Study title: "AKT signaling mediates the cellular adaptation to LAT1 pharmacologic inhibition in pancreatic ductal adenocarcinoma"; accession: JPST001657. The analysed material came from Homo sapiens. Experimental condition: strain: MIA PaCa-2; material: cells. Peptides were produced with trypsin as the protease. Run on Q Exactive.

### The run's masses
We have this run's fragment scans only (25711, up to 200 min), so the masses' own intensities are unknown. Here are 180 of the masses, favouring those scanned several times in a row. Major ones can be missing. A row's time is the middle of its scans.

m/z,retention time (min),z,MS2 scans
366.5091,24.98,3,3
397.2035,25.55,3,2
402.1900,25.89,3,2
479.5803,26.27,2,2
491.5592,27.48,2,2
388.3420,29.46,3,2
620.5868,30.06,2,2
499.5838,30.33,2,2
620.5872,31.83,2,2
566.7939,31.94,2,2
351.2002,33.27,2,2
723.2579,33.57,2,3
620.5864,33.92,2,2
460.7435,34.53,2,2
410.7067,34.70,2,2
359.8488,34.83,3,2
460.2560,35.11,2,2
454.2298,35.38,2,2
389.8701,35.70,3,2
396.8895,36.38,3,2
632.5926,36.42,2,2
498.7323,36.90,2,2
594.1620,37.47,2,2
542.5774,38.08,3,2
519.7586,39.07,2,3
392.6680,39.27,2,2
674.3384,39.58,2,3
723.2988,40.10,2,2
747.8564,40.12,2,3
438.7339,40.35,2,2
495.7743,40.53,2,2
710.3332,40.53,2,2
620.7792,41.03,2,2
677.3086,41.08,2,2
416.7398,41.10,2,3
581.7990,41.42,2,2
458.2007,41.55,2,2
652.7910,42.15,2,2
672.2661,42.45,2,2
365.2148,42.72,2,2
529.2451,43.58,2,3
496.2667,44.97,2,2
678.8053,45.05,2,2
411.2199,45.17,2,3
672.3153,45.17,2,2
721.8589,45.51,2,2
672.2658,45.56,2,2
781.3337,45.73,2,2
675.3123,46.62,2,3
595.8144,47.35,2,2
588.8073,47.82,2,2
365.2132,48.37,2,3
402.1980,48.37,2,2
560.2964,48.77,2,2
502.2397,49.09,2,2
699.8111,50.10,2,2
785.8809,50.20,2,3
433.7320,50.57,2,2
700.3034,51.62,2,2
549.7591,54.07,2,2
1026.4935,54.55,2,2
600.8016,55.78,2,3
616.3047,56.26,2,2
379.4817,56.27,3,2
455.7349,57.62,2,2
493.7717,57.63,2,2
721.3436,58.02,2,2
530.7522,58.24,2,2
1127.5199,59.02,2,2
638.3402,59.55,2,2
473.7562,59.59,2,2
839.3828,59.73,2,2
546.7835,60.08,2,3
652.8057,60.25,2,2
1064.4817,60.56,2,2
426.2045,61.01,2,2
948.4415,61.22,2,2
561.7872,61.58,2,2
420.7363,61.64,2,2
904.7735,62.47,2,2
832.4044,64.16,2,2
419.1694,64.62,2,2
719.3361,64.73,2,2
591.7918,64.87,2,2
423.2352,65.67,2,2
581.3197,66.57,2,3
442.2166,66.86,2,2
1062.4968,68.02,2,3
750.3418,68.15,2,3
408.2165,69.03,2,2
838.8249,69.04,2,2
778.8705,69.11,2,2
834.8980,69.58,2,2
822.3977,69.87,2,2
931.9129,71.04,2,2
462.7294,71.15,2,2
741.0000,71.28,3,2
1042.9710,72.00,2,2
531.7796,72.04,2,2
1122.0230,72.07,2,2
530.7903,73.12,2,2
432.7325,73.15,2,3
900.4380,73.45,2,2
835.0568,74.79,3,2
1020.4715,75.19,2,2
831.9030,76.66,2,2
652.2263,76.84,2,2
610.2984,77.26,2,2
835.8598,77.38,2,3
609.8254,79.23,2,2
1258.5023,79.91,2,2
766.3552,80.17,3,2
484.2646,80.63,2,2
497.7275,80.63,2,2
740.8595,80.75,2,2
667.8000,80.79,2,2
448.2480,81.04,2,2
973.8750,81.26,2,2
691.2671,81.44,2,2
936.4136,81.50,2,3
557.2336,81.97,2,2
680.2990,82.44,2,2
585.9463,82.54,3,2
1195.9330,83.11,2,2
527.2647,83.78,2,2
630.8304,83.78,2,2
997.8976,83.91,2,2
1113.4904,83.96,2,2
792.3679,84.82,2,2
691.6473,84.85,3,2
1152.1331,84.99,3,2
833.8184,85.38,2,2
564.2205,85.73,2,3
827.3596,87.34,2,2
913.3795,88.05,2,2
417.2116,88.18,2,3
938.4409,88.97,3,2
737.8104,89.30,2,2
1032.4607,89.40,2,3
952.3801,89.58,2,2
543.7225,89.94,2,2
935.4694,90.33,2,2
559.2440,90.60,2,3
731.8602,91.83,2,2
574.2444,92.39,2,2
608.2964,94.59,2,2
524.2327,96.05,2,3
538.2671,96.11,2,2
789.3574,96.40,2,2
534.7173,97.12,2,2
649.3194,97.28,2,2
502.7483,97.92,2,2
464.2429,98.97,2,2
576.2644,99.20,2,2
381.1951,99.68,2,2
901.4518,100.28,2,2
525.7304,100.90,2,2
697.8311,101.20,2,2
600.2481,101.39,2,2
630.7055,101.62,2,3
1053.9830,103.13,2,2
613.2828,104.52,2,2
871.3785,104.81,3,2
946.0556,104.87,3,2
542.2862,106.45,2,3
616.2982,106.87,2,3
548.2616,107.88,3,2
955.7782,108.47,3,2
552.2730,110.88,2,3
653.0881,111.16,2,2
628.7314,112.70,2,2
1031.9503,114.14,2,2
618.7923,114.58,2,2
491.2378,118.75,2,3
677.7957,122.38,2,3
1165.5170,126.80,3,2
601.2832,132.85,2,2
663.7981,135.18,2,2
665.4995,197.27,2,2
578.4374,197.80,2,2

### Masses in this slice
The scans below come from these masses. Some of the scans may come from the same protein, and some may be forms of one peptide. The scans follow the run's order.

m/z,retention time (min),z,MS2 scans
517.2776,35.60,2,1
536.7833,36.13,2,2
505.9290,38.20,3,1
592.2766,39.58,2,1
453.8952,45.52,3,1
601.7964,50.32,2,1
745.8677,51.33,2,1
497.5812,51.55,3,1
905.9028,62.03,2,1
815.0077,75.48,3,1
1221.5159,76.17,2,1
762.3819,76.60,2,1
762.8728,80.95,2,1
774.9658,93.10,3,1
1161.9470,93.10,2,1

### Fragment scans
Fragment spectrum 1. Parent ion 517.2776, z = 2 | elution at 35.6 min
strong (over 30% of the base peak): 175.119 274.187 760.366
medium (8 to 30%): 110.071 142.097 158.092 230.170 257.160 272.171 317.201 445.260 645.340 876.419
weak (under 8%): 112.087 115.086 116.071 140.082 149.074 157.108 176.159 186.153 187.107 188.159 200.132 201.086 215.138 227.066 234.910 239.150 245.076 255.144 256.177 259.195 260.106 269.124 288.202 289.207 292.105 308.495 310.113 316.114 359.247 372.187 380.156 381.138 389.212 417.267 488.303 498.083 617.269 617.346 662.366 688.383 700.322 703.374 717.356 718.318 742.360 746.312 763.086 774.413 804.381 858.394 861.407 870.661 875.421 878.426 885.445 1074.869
Peak annotations:
ion	m/z
imm. R-NH3	112.087
y1-H2O	157.108
y1-NH3	158.092
y1	175.119
AE internal	201.086
ED-H2O internal	227.066
whole tag	230.170
ED internal	245.076
y2-H2O	256.177
y2-NH3	257.160
y2	274.187
a1	289.207
AED internal	316.114
b1	317.201
y3-NH3	372.187
y3	389.212
a2	417.267
b2	445.260
a3	488.303
a4	617.346
b4	645.340
y6-NH3	700.322
y6	717.356
b5-H2O	742.360
b5	760.366
Leading candidate: [TMT6plex]-SQAEDVR - 95%
Protein: Isocitrate dehydrogenase [NAD] subunit beta, mitochondrial (IDH3B, O43837)

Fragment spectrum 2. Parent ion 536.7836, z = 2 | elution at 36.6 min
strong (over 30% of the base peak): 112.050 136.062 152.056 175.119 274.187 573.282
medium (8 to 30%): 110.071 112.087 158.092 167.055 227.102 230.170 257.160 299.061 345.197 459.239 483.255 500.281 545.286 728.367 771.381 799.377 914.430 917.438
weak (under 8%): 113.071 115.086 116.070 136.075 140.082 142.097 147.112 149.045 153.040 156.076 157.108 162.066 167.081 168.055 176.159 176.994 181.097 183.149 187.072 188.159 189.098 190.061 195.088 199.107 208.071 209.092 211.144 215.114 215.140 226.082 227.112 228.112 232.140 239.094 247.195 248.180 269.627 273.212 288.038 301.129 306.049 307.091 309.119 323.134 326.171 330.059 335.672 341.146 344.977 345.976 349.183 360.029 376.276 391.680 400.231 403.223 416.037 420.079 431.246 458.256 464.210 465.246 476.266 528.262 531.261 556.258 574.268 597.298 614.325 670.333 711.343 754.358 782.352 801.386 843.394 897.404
Peak annotations:
ion	m/z
imm. R-NH3	112.087
y1-H2O	157.108
y1-NH3	158.092
y1	175.119
PE-CO internal	199.107
PE-H2O internal	209.092
PE internal	227.102
whole tag	230.170
y2-NH3	257.160
y2	274.187
NPE-H2O internal	323.134
PEV internal	326.171
NPE internal	341.146
b1	345.197
a2	431.246
b2	459.239
y4-NH3	483.255
y4	500.281
a3	545.286
b3-NH3	556.258
b3	573.282
y5-NH3	597.298
y5	614.325
b4	670.333
y6-NH3	711.343
y6	728.367
a5	771.381
b5-NH3	782.352
b5	799.377
Leading candidate: [TMT6plex]-DNNPEVR - 99%
Protein: Ran-binding protein 6 (RANBP6, O60518)

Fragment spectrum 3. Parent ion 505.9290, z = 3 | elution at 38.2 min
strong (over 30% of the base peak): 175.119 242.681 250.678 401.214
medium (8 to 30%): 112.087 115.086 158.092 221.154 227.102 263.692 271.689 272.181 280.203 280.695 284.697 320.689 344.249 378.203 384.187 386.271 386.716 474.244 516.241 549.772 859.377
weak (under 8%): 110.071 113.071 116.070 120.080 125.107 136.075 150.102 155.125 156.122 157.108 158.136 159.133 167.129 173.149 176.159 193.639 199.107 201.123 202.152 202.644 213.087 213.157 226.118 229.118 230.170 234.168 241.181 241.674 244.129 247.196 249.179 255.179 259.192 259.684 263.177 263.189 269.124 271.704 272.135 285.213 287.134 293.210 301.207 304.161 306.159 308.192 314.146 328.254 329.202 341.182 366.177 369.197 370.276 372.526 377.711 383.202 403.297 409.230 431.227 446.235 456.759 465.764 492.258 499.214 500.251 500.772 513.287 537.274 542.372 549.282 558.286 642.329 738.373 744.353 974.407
Peak annotations:
ion	m/z
imm. R-NH3	112.087
y1-H2O	157.108
y1-NH3	158.092
y1	175.119
b1(2+)	193.639
PE-CO internal	199.107
DL-CO internal	201.123
DP internal	213.087
PE internal	227.102
DL internal	229.118
whole tag	230.170
b2-NH3(2+)	263.177
b2(2+)	271.689
RN[Deamidated] internal	272.135
y2-NH3	287.134
y2	304.161
b3-NH3(2+)	320.689
b3(2+)	329.202
b4-H2O(2+)	377.711
b4-NH3(2+)	378.203
y3-H2O	383.202
y3-NH3	384.187
b1	386.271
b4(2+)	386.716
y3	401.214
b6-NH3(2+)	492.258
y4-NH3	499.214
parent-NH3(3+)	500.251
b6(2+)	500.772
y4	516.241
b2	542.372
b7-H2O(2+)	549.282
b7-NH3(2+)	549.772
b7(2+)	558.286
y6	744.353
y7	859.377
y8	974.407
Leading candidate: [TMT6plex]-RRN[Deamidated]DLDDPER - 99%
Protein: Splicing factor 3B subunit 3 (SF3B3, Q15393)

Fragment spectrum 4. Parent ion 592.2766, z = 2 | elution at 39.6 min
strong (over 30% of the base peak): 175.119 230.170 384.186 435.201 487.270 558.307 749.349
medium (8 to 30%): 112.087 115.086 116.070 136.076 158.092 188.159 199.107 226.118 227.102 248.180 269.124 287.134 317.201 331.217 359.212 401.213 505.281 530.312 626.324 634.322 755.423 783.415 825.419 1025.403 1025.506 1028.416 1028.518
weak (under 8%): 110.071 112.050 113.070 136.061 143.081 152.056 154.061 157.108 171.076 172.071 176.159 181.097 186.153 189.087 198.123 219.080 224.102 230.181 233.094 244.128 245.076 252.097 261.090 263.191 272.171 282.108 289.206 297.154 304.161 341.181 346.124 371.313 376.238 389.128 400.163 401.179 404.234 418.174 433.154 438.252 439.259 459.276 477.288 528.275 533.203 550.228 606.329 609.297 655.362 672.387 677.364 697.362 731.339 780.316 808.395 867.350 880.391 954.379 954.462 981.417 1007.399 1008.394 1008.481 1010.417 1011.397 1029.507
Peak annotations:
ion	m/z
imm. R-NH3	112.087
y1-H2O	157.108
y1-NH3	158.092
y1	175.119
whole tag	230.170
y2-NH3	287.134
a1	289.206
y2	304.161
b1	317.201
TED internal	346.124
a2	376.238
b2	404.234
y3-NH3	418.174
STED internal	433.154
y3	435.201
a3	477.288
b3-H2O	487.270
b3	505.281
y4-NH3	533.203
y4	550.228
a4	606.329
b4	634.322
b5-H2O	731.339
b5	749.349
y6	780.316
y7	867.350
b6	880.391
Leading candidate: [TMT6plex]-SSTEDMER - 99%
Protein: Endoplasmic reticulum protein SC65 (P3H4, Q92791)
Looks chimeric with: [TMT6plex]-EQAPQPER/2 at m/z 592.32, with y3 401.213, b3 558.307, y5 626.324, b4 655.362, y6 697.362, b5 783.415, y7 825.419

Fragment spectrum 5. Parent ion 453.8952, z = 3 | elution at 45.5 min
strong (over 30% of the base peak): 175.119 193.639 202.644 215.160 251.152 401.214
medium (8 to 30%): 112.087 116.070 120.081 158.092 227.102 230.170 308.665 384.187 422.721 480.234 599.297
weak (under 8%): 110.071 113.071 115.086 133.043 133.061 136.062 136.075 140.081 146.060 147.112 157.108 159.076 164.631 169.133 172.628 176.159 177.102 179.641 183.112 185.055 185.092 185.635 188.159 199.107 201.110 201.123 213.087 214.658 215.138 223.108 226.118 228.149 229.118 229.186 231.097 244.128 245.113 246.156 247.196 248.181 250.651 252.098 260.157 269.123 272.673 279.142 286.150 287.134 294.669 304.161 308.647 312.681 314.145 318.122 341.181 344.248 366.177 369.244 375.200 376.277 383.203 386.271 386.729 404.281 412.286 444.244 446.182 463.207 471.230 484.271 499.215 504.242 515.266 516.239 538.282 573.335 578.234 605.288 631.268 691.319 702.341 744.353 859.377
Compared with scan 3, the neutral mass is about 156.10 Da lighter. Recurring here: that scan's b1, b1(2+), y1, y2, y3, y4, y6 and y7. Moved by the same mass, divided by the ion's charge: that scan's b3(2+) to 251.152 (b2(2+) here), b4(2+) to 308.665 (b3(2+) here), b6(2+) to 422.721 (b5(2+) here), b7(2+) to 480.234 (b6(2+) here).
Peak annotations:
ion	m/z
imm. R-NH3	112.087
y1-H2O	157.108
y1-NH3	158.092
y1	175.119
DP-CO internal	185.092
b1(2+)	193.639
PE-CO internal	199.107
y3(2+)	201.110
DL-CO internal	201.123
DP internal	213.087
PE internal	227.102
DL internal	229.118
whole tag	230.170
b2(2+)	251.152
y2-H2O	286.150
y2-NH3	287.134
y2	304.161
b3(2+)	308.665
y3-H2O	383.203
y3-NH3	384.187
b1	386.271
y3	401.214
b5(2+)	422.721
b6-H2O(2+)	471.230
b6(2+)	480.234
b2-NH3	484.271
y4-NH3	499.215
y4	516.239
b3-NH3	599.297
y5	631.268
y6	744.353
y7	859.377
Leading candidate: [TMT6plex]-RN[Deamidated]DLDDPER - 99%
Protein: Splicing factor 3B subunit 3 (SF3B3, Q15393)

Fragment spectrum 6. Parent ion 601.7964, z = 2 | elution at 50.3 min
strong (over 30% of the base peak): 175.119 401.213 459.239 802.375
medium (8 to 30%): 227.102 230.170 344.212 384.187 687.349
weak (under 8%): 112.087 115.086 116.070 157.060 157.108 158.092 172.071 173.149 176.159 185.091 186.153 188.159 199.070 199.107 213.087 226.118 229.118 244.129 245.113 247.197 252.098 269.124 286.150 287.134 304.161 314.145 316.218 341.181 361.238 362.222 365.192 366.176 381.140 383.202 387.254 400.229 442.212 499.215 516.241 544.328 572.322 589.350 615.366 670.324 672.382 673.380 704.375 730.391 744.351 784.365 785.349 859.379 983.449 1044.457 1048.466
Relative to scan 5, this peptide measures about 157.09 Da lighter. Recurring here: that scan's y1, y2, y3, y4, y6 and y7.
Peak annotations:
ion	m/z
imm. R-NH3	112.087
y1-H2O	157.108
y1-NH3	158.092
y1	175.119
DP-CO internal	185.091
PE-CO internal	199.107
DP internal	213.087
PE internal	227.102
DL internal	229.118
whole tag	230.170
y2-H2O	286.150
y2-NH3	287.134
y2	304.161
a1	316.218
b1	344.212
y3-H2O	383.202
y3-NH3	384.187
y3	401.213
b2-NH3	442.212
b2	459.239
y4-NH3	499.215
y4	516.241
a3	544.328
b3	572.322
b4-NH3	670.324
b4	687.349
y6	744.351
b5-H2O	784.365
b5-NH3	785.349
b5	802.375
y7	859.379
Leading candidate: [TMT6plex]-NDLDDPER - 99%
Protein: Splicing factor 3B subunit 3 (SF3B3, Q15393)

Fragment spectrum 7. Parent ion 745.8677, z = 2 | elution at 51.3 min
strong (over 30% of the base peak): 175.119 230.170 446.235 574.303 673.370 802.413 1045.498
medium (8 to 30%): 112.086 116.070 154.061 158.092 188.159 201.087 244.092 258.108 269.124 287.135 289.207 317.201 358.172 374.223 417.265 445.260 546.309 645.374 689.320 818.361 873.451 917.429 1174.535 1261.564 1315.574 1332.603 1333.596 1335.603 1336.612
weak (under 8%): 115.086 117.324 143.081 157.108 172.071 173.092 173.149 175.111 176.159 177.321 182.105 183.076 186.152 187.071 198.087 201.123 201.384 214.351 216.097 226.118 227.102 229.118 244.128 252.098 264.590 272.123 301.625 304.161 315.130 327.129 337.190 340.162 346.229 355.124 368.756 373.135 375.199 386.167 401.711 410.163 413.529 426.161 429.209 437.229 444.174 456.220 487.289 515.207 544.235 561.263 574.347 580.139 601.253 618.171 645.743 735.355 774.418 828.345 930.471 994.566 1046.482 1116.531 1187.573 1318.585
Peak annotations:
ion	m/z
imm. R-NH3	112.086
AA-CO internal	115.086
AA internal	143.081
y1-H2O	157.108
y1-NH3	158.092
AE-CO internal	173.092
y1	175.119
AE-H2O internal	183.076
DA internal	187.071
AE internal	201.087
EV-CO internal	201.123
EV internal	229.118
whole tag	230.170
AGD internal	244.092
GAE internal	258.108
AAE internal	272.123
y2-NH3	287.135
a1	289.207
y2	304.161
AGDA internal	315.130
b1	317.201
a2	346.229
y3-NH3	358.172
EAGD internal	373.135
b2	374.223
y3	375.199
a3	417.265
y4-NH3	429.209
b3	445.260
y4	446.235
y5-NH3	544.235
a4	546.309
y5	561.263
b4	574.303
y6-NH3	601.253
a5	645.374
b5	673.370
y7	689.320
a6	774.418
b6	802.413
y8	818.361
b7	873.451
y9	917.429
b8	930.471
b9	1045.498
y10	1046.482
b10	1116.531
y12	1174.535
b11	1187.573
Leading candidate: [TMT6plex]-SGAEVEAGDAAER - 99%
Protein: Isoform 2 of Ribonucleoprotein PTB-binding 1 (RAVER1, Q8IY67-2) (or a close relative)

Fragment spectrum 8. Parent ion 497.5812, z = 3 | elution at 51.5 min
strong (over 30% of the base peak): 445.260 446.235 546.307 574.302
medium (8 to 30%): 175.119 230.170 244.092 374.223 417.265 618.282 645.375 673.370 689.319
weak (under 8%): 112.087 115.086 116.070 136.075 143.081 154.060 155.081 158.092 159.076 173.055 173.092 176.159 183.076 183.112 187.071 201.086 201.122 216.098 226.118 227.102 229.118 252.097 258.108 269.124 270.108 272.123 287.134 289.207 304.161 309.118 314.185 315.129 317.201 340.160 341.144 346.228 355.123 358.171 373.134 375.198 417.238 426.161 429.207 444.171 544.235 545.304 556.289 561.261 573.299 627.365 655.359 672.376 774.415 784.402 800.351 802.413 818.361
The same neutral mass as scan 7, at another charge and at about the same time. The peaks in common include that scan's b6, y1, y2, y3, y4, y5, y7 and y8.
Peak annotations:
ion	m/z
imm. R-NH3	112.087
AA-CO internal	115.086
AA internal	143.081
y1-NH3	158.092
DA-CO internal	159.076
GD internal	173.055
AE-CO internal	173.092
y1	175.119
AE-H2O internal	183.076
DA internal	187.071
AE internal	201.086
EV-CO internal	201.122
EV internal	229.118
whole tag	230.170
AGD internal	244.092
GAE internal	258.108
AAE internal	272.123
y2-NH3	287.134
a1	289.207
y2	304.161
AGDA internal	315.129
b1	317.201
a2	346.228
y3-NH3	358.171
EAGD internal	373.134
b2	374.223
y3	375.198
a3	417.265
y4-NH3	429.207
b3	445.260
y4	446.235
y5-NH3	544.235
a4	546.307
b4-H2O	556.289
y5	561.261
b4	574.302
y6	618.282
a5	645.375
b5-H2O	655.359
b5	673.370
y7	689.319
a6	774.415
b6-H2O	784.402
y8-H2O	800.351
b6	802.413
y8	818.361
Leading candidate: [TMT6plex]-SGAEVEAGDAAER - 99%
Protein: Isoform 2 of Ribonucleoprotein PTB-binding 1 (RAVER1, Q8IY67-2) (or a close relative)

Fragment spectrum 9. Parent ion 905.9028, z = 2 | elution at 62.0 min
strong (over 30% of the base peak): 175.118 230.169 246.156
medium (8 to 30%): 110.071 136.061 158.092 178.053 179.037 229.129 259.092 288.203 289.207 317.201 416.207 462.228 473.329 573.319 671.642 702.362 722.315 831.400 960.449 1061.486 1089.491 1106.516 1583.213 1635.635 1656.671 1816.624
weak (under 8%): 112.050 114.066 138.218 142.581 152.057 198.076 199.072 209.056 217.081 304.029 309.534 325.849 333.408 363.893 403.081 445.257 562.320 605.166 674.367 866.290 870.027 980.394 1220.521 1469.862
Peak annotations:
ion	m/z
y1-NH3	158.092
y1	175.118
TD-H2O internal	199.072
TD internal	217.081
y2-NH3	229.129
whole tag	230.169
y2	246.156
EE internal	259.092
a1	289.207
b1	317.201
b2	445.257
y4	462.228
b3	573.319
a4	674.367
b4	702.362
y6	722.315
b5	831.400
b6	960.449
y8	980.394
a7	1061.486
b7	1089.491
b8	1220.521
Leading candidate: [TMT6plex]-SQQEEEEMETDAR - 99%
Protein: Splicing factor 3B subunit 2 (SF3B2, Q13435)

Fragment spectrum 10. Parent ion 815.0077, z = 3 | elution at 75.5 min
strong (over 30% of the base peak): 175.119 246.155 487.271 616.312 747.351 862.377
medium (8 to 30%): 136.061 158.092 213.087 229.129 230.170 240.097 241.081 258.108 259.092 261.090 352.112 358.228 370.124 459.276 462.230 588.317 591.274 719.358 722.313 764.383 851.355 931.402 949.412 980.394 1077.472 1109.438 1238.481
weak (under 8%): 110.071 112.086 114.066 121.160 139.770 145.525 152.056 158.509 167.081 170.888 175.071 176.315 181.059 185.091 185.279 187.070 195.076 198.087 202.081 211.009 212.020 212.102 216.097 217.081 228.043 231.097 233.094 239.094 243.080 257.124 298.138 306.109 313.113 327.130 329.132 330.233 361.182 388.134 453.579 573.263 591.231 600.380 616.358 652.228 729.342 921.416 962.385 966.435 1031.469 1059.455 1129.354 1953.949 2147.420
Relative to scan 9, the neutral mass is about 632.21 Da heavier. The peaks in common include scan 9's y1, y2, y4, y6 and y8. Moved by the same mass: scan 9's b1 to 949.412 (b6 here), b2 to 1077.472 (b7 here).
Peak annotations:
ion	m/z
imm. R-NH3	112.086
y1-NH3	158.092
y1	175.119
DA internal	187.070
SQ-H2O internal	198.087
ET-H2O internal	213.087
SQ internal	216.097
TD internal	217.081
y2-NH3	229.129
whole tag	230.170
ET internal	231.097
EM-CO internal	233.094
QE-H2O internal	240.097
EE-H2O internal	241.081
EM-H2O internal	243.080
y2	246.155
QQ internal	257.124
QE internal	258.108
EE internal	259.092
EM internal	261.090
a1	330.233
b1	358.228
y3	361.182
EEE-H2O internal	370.124
EEE internal	388.134
a2	459.276
y4	462.230
b2	487.271
y5-H2O	573.263
a3	588.317
y5	591.274
b3	616.312
a4	719.358
y6	722.313
b4-H2O	729.342
b4	747.351
y7	851.355
b5	862.377
a6	921.416
b6-H2O	931.402
b6	949.412
y8-H2O	962.385
y8	980.394
b7-H2O	1059.455
b7	1077.472
y9	1109.438
y10	1238.481
Leading candidate: [TMT6plex]-QEEMN[Deamidated]SQQEEEEMETDAR - 99%
Protein: Splicing factor 3B subunit 2 (SF3B2, Q13435)

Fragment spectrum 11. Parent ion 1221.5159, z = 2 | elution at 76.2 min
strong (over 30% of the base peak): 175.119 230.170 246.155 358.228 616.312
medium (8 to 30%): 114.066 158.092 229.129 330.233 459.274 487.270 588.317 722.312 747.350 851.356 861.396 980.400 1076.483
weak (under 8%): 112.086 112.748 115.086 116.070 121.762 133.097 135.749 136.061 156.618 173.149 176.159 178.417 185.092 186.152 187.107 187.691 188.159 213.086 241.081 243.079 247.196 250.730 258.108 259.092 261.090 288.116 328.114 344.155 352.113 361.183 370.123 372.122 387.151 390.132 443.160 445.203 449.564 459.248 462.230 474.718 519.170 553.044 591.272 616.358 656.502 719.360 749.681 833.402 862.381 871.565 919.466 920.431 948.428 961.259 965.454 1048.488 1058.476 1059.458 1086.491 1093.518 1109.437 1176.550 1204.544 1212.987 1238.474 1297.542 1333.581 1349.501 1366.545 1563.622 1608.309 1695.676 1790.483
Compared with scan 10, the neutral mass is about 0.98 Da lighter. Recurring here: that scan's y3, y4, y5, y6, y7, y8, y9 and y10. Shifted by that mass: that scan's b5 to 861.396, b6 to 948.428, b7 to 1076.483.
Peak annotations:
ion	m/z
imm. R-NH3	112.086
y1-NH3	158.092
y1	175.119
y2-NH3	229.129
whole tag	230.170
EE-H2O internal	241.081
EM-H2O internal	243.079
y2	246.155
QE internal	258.108
EE internal	259.092
EM internal	261.090
TDA internal	288.116
a1	330.233
y3-NH3	344.155
b1	358.228
y3	361.183
EEM-H2O internal	372.122
QEE internal	387.151
EEM internal	390.132
y4-NH3	445.203
a2	459.274
y4	462.230
b2	487.270
a3	588.317
y5	591.272
b3	616.312
a4	719.360
y6	722.312
b4	747.350
a5	833.402
y7	851.356
b5	861.396
a6	920.431
b6	948.428
y8	980.400
a7	1048.488
b7-H2O	1058.476
b7-NH3	1059.458
b7	1076.483
y9	1109.437
a8	1176.550
b8	1204.544
y10	1238.474
b9	1333.581
y11-NH3	1349.501
y11	1366.545
y13-H2O	1563.622
y14	1695.676
Leading candidate: [TMT6plex]-QEEMNSQQEEEEMETDAR - 99%
Protein: Splicing factor 3B subunit 2 (SF3B2, Q13435)

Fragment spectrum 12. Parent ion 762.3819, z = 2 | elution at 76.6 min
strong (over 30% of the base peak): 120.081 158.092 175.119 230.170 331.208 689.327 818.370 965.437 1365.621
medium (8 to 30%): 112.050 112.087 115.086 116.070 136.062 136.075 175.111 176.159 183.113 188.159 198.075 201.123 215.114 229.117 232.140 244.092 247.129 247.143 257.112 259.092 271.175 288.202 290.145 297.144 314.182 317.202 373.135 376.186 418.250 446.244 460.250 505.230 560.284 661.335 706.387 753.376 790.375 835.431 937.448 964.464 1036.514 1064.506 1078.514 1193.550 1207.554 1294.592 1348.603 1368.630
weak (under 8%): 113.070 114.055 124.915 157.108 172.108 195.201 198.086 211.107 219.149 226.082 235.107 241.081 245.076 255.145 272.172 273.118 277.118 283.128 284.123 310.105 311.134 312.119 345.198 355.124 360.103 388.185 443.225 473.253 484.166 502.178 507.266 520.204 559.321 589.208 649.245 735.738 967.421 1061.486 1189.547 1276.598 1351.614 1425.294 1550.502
Peak annotations:
ion	m/z
imm. R-NH3	112.087
imm. F	120.081
y1-H2O	157.108
y1-NH3	158.092
y1	175.119
VE-CO internal	201.123
VE-H2O internal	211.107
y2-NH3	215.114
FV-CO internal	219.149
EN-H2O internal	226.082
VE internal	229.117
whole tag	230.170
y2	232.140
EE-H2O internal	241.081
EN internal	244.092
FV internal	247.143
EE internal	259.092
EF internal	277.118
y3-NH3	314.182
b1	317.202
y3	331.208
ENE-H2O internal	355.124
ENE internal	373.135
EFV internal	376.186
a2	418.250
y4-NH3	443.225
b2	446.244
y4	460.250
ENEE internal	502.178
EEFV internal	505.230
NEEF internal	520.204
y5	559.321
b3	560.284
a4	661.335
b4	689.327
y6	706.387
parent-H2O(2+)	753.376
a5	790.375
b5	818.370
y7	835.431
a6	937.448
y8	964.464
b6	965.437
a7	1036.514
y9-NH3	1061.486
b7	1064.506
y9	1078.514
y10-H2O	1189.547
b8	1193.550
y10	1207.554
Leading candidate: [TMT6plex]-SENEEFVEVGR - 99%
Protein: cAMP-dependent protein kinase type I-alpha regulatory subunit (PRKAR1A, P10644)

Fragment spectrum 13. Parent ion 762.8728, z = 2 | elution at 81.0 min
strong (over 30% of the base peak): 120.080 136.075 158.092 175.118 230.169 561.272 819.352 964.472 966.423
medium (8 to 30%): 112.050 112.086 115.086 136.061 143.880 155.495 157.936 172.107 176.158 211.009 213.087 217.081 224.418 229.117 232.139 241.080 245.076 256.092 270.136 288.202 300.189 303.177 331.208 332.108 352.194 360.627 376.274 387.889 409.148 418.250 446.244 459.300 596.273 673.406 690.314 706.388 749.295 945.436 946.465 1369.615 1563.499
Relative to scan 12, this peptide measures about 0.98 Da heavier. Recurring here: scan 12's b2, y1, y2, y3, y6 and y8. Moved by the same mass: scan 12's b3 to 561.272, b4 to 690.314, b5 to 819.352, b6 to 966.423.
Peak annotations:
ion	m/z
imm. R-NH3	112.086
imm. F	120.080
y1-NH3	158.092
y1	175.118
EN[Deamidated]-CO internal	217.081
VE internal	229.117
whole tag	230.169
y2	232.139
EN[Deamidated] internal	245.076
y3	331.208
a2	418.250
b2	446.244
b3	561.272
b4	690.314
y6	706.388
b5	819.352
y8-H2O	946.465
y8	964.472
b6	966.423
Leading candidate: [TMT6plex]-SEN[Deamidated]EEFVEVGR - 99%
Protein: cAMP-dependent protein kinase type I-alpha regulatory subunit (PRKAR1A, P10644)

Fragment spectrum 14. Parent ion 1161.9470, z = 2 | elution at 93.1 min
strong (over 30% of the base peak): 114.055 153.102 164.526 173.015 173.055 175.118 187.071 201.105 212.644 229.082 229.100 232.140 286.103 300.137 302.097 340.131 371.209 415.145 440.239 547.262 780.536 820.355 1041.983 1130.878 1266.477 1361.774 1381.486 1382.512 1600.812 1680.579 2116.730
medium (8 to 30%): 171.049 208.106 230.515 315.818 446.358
Peak annotations:
ion	m/z
b1	114.055
y1	175.118
b2	229.082
y2	232.140
b3	286.103
PMA internal	300.137
DGE internal	302.097
b4	415.145
y4	547.262
y7	820.355
y12	1266.477
Leading candidate: [Acetyl]-ADGEEPMAVDGGC[Carbamidomethyl]GDTGDWEGR - 90%
Protein: Isoform 2 of NEDD8-activating enzyme E1 catalytic subunit (UBA3, Q8TBC4-2)

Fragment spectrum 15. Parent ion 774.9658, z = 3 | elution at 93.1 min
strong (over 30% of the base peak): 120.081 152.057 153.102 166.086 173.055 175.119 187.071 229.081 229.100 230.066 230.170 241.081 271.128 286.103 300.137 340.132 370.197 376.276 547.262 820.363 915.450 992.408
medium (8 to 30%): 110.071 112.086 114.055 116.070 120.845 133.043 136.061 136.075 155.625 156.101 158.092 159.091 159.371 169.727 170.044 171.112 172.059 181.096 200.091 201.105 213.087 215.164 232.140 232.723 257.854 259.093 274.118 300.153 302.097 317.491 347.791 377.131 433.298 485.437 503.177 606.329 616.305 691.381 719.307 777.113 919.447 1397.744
The same neutral mass as scan 14, in a different charge state and at about the same time. Shared peaks include scan 14's b1, b2, b3, y1, y2, y4 and y7.
Peak annotations:
ion	m/z
imm. R-NH3	112.086
b1	114.055
imm. C(cam)	133.043
y1-NH3	158.092
imm. W	159.091
y1	175.119
y3(2+)	181.096
b2	229.081
y2	232.140
b3	286.103
PMA internal	300.137
DGE internal	302.097
y4	547.262
y6	719.307
y7	820.363
y9	992.408
Leading candidate: [Acetyl]-ADGEEPMAVDGGC[Carbamidomethyl]GDTGDWEGR - 90%
Protein: Isoform 2 of NEDD8-activating enzyme E1 catalytic subunit (UBA3, Q8TBC4-2)

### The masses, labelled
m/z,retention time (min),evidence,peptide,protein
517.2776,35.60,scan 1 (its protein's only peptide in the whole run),[TMT6plex]-SQAEDVR,IDH3B (rests on one peptide)
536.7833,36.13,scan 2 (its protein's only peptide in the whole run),[TMT6plex]-DNNPEVR,RANBP6 (rests on one peptide)
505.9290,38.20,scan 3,[TMT6plex]-RRN[Deamidated]DLDDPER,SF3B3
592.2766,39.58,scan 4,[TMT6plex]-SSTEDMER,P3H4
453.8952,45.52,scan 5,[TMT6plex]-RN[Deamidated]DLDDPER,SF3B3
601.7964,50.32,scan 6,[TMT6plex]-NDLDDPER,SF3B3
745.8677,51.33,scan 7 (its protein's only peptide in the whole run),[TMT6plex]-SGAEVEAGDAAER,RAVER1 (or a close relative) (rests on one peptide)
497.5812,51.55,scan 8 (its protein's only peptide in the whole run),[TMT6plex]-SGAEVEAGDAAER,RAVER1 (or a close relative) (rests on one peptide)
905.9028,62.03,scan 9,[TMT6plex]-SQQEEEEMETDAR,SF3B2
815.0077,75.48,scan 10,[TMT6plex]-QEEMN[Deamidated]SQQEEEEMETDAR,SF3B2
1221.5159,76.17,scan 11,[TMT6plex]-QEEMNSQQEEEEMETDAR,SF3B2
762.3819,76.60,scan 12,[TMT6plex]-SENEEFVEVGR,PRKAR1A
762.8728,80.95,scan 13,[TMT6plex]-SEN[Deamidated]EEFVEVGR,PRKAR1A
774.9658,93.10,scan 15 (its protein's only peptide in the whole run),[Acetyl]-ADGEEPMAVDGGC[Carbamidomethyl]GDTGDWEGR,UBA3 (rests on one peptide)
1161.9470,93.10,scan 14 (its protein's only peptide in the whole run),[Acetyl]-ADGEEPMAVDGGC[Carbamidomethyl]GDTGDWEGR,UBA3 (rests on one peptide)

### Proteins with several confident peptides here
- Scans 3, 5 and 6: 3 peptides of Splicing factor 3B subunit 3 (SF3B3, Q15393). These scans cover residues 274-283 of its 1217 residues.
- Scans 9, 10 and 11: 2 peptides of Splicing factor 3B subunit 2 (SF3B2, Q13435). These scans cover residues 284-301 of its 895 residues.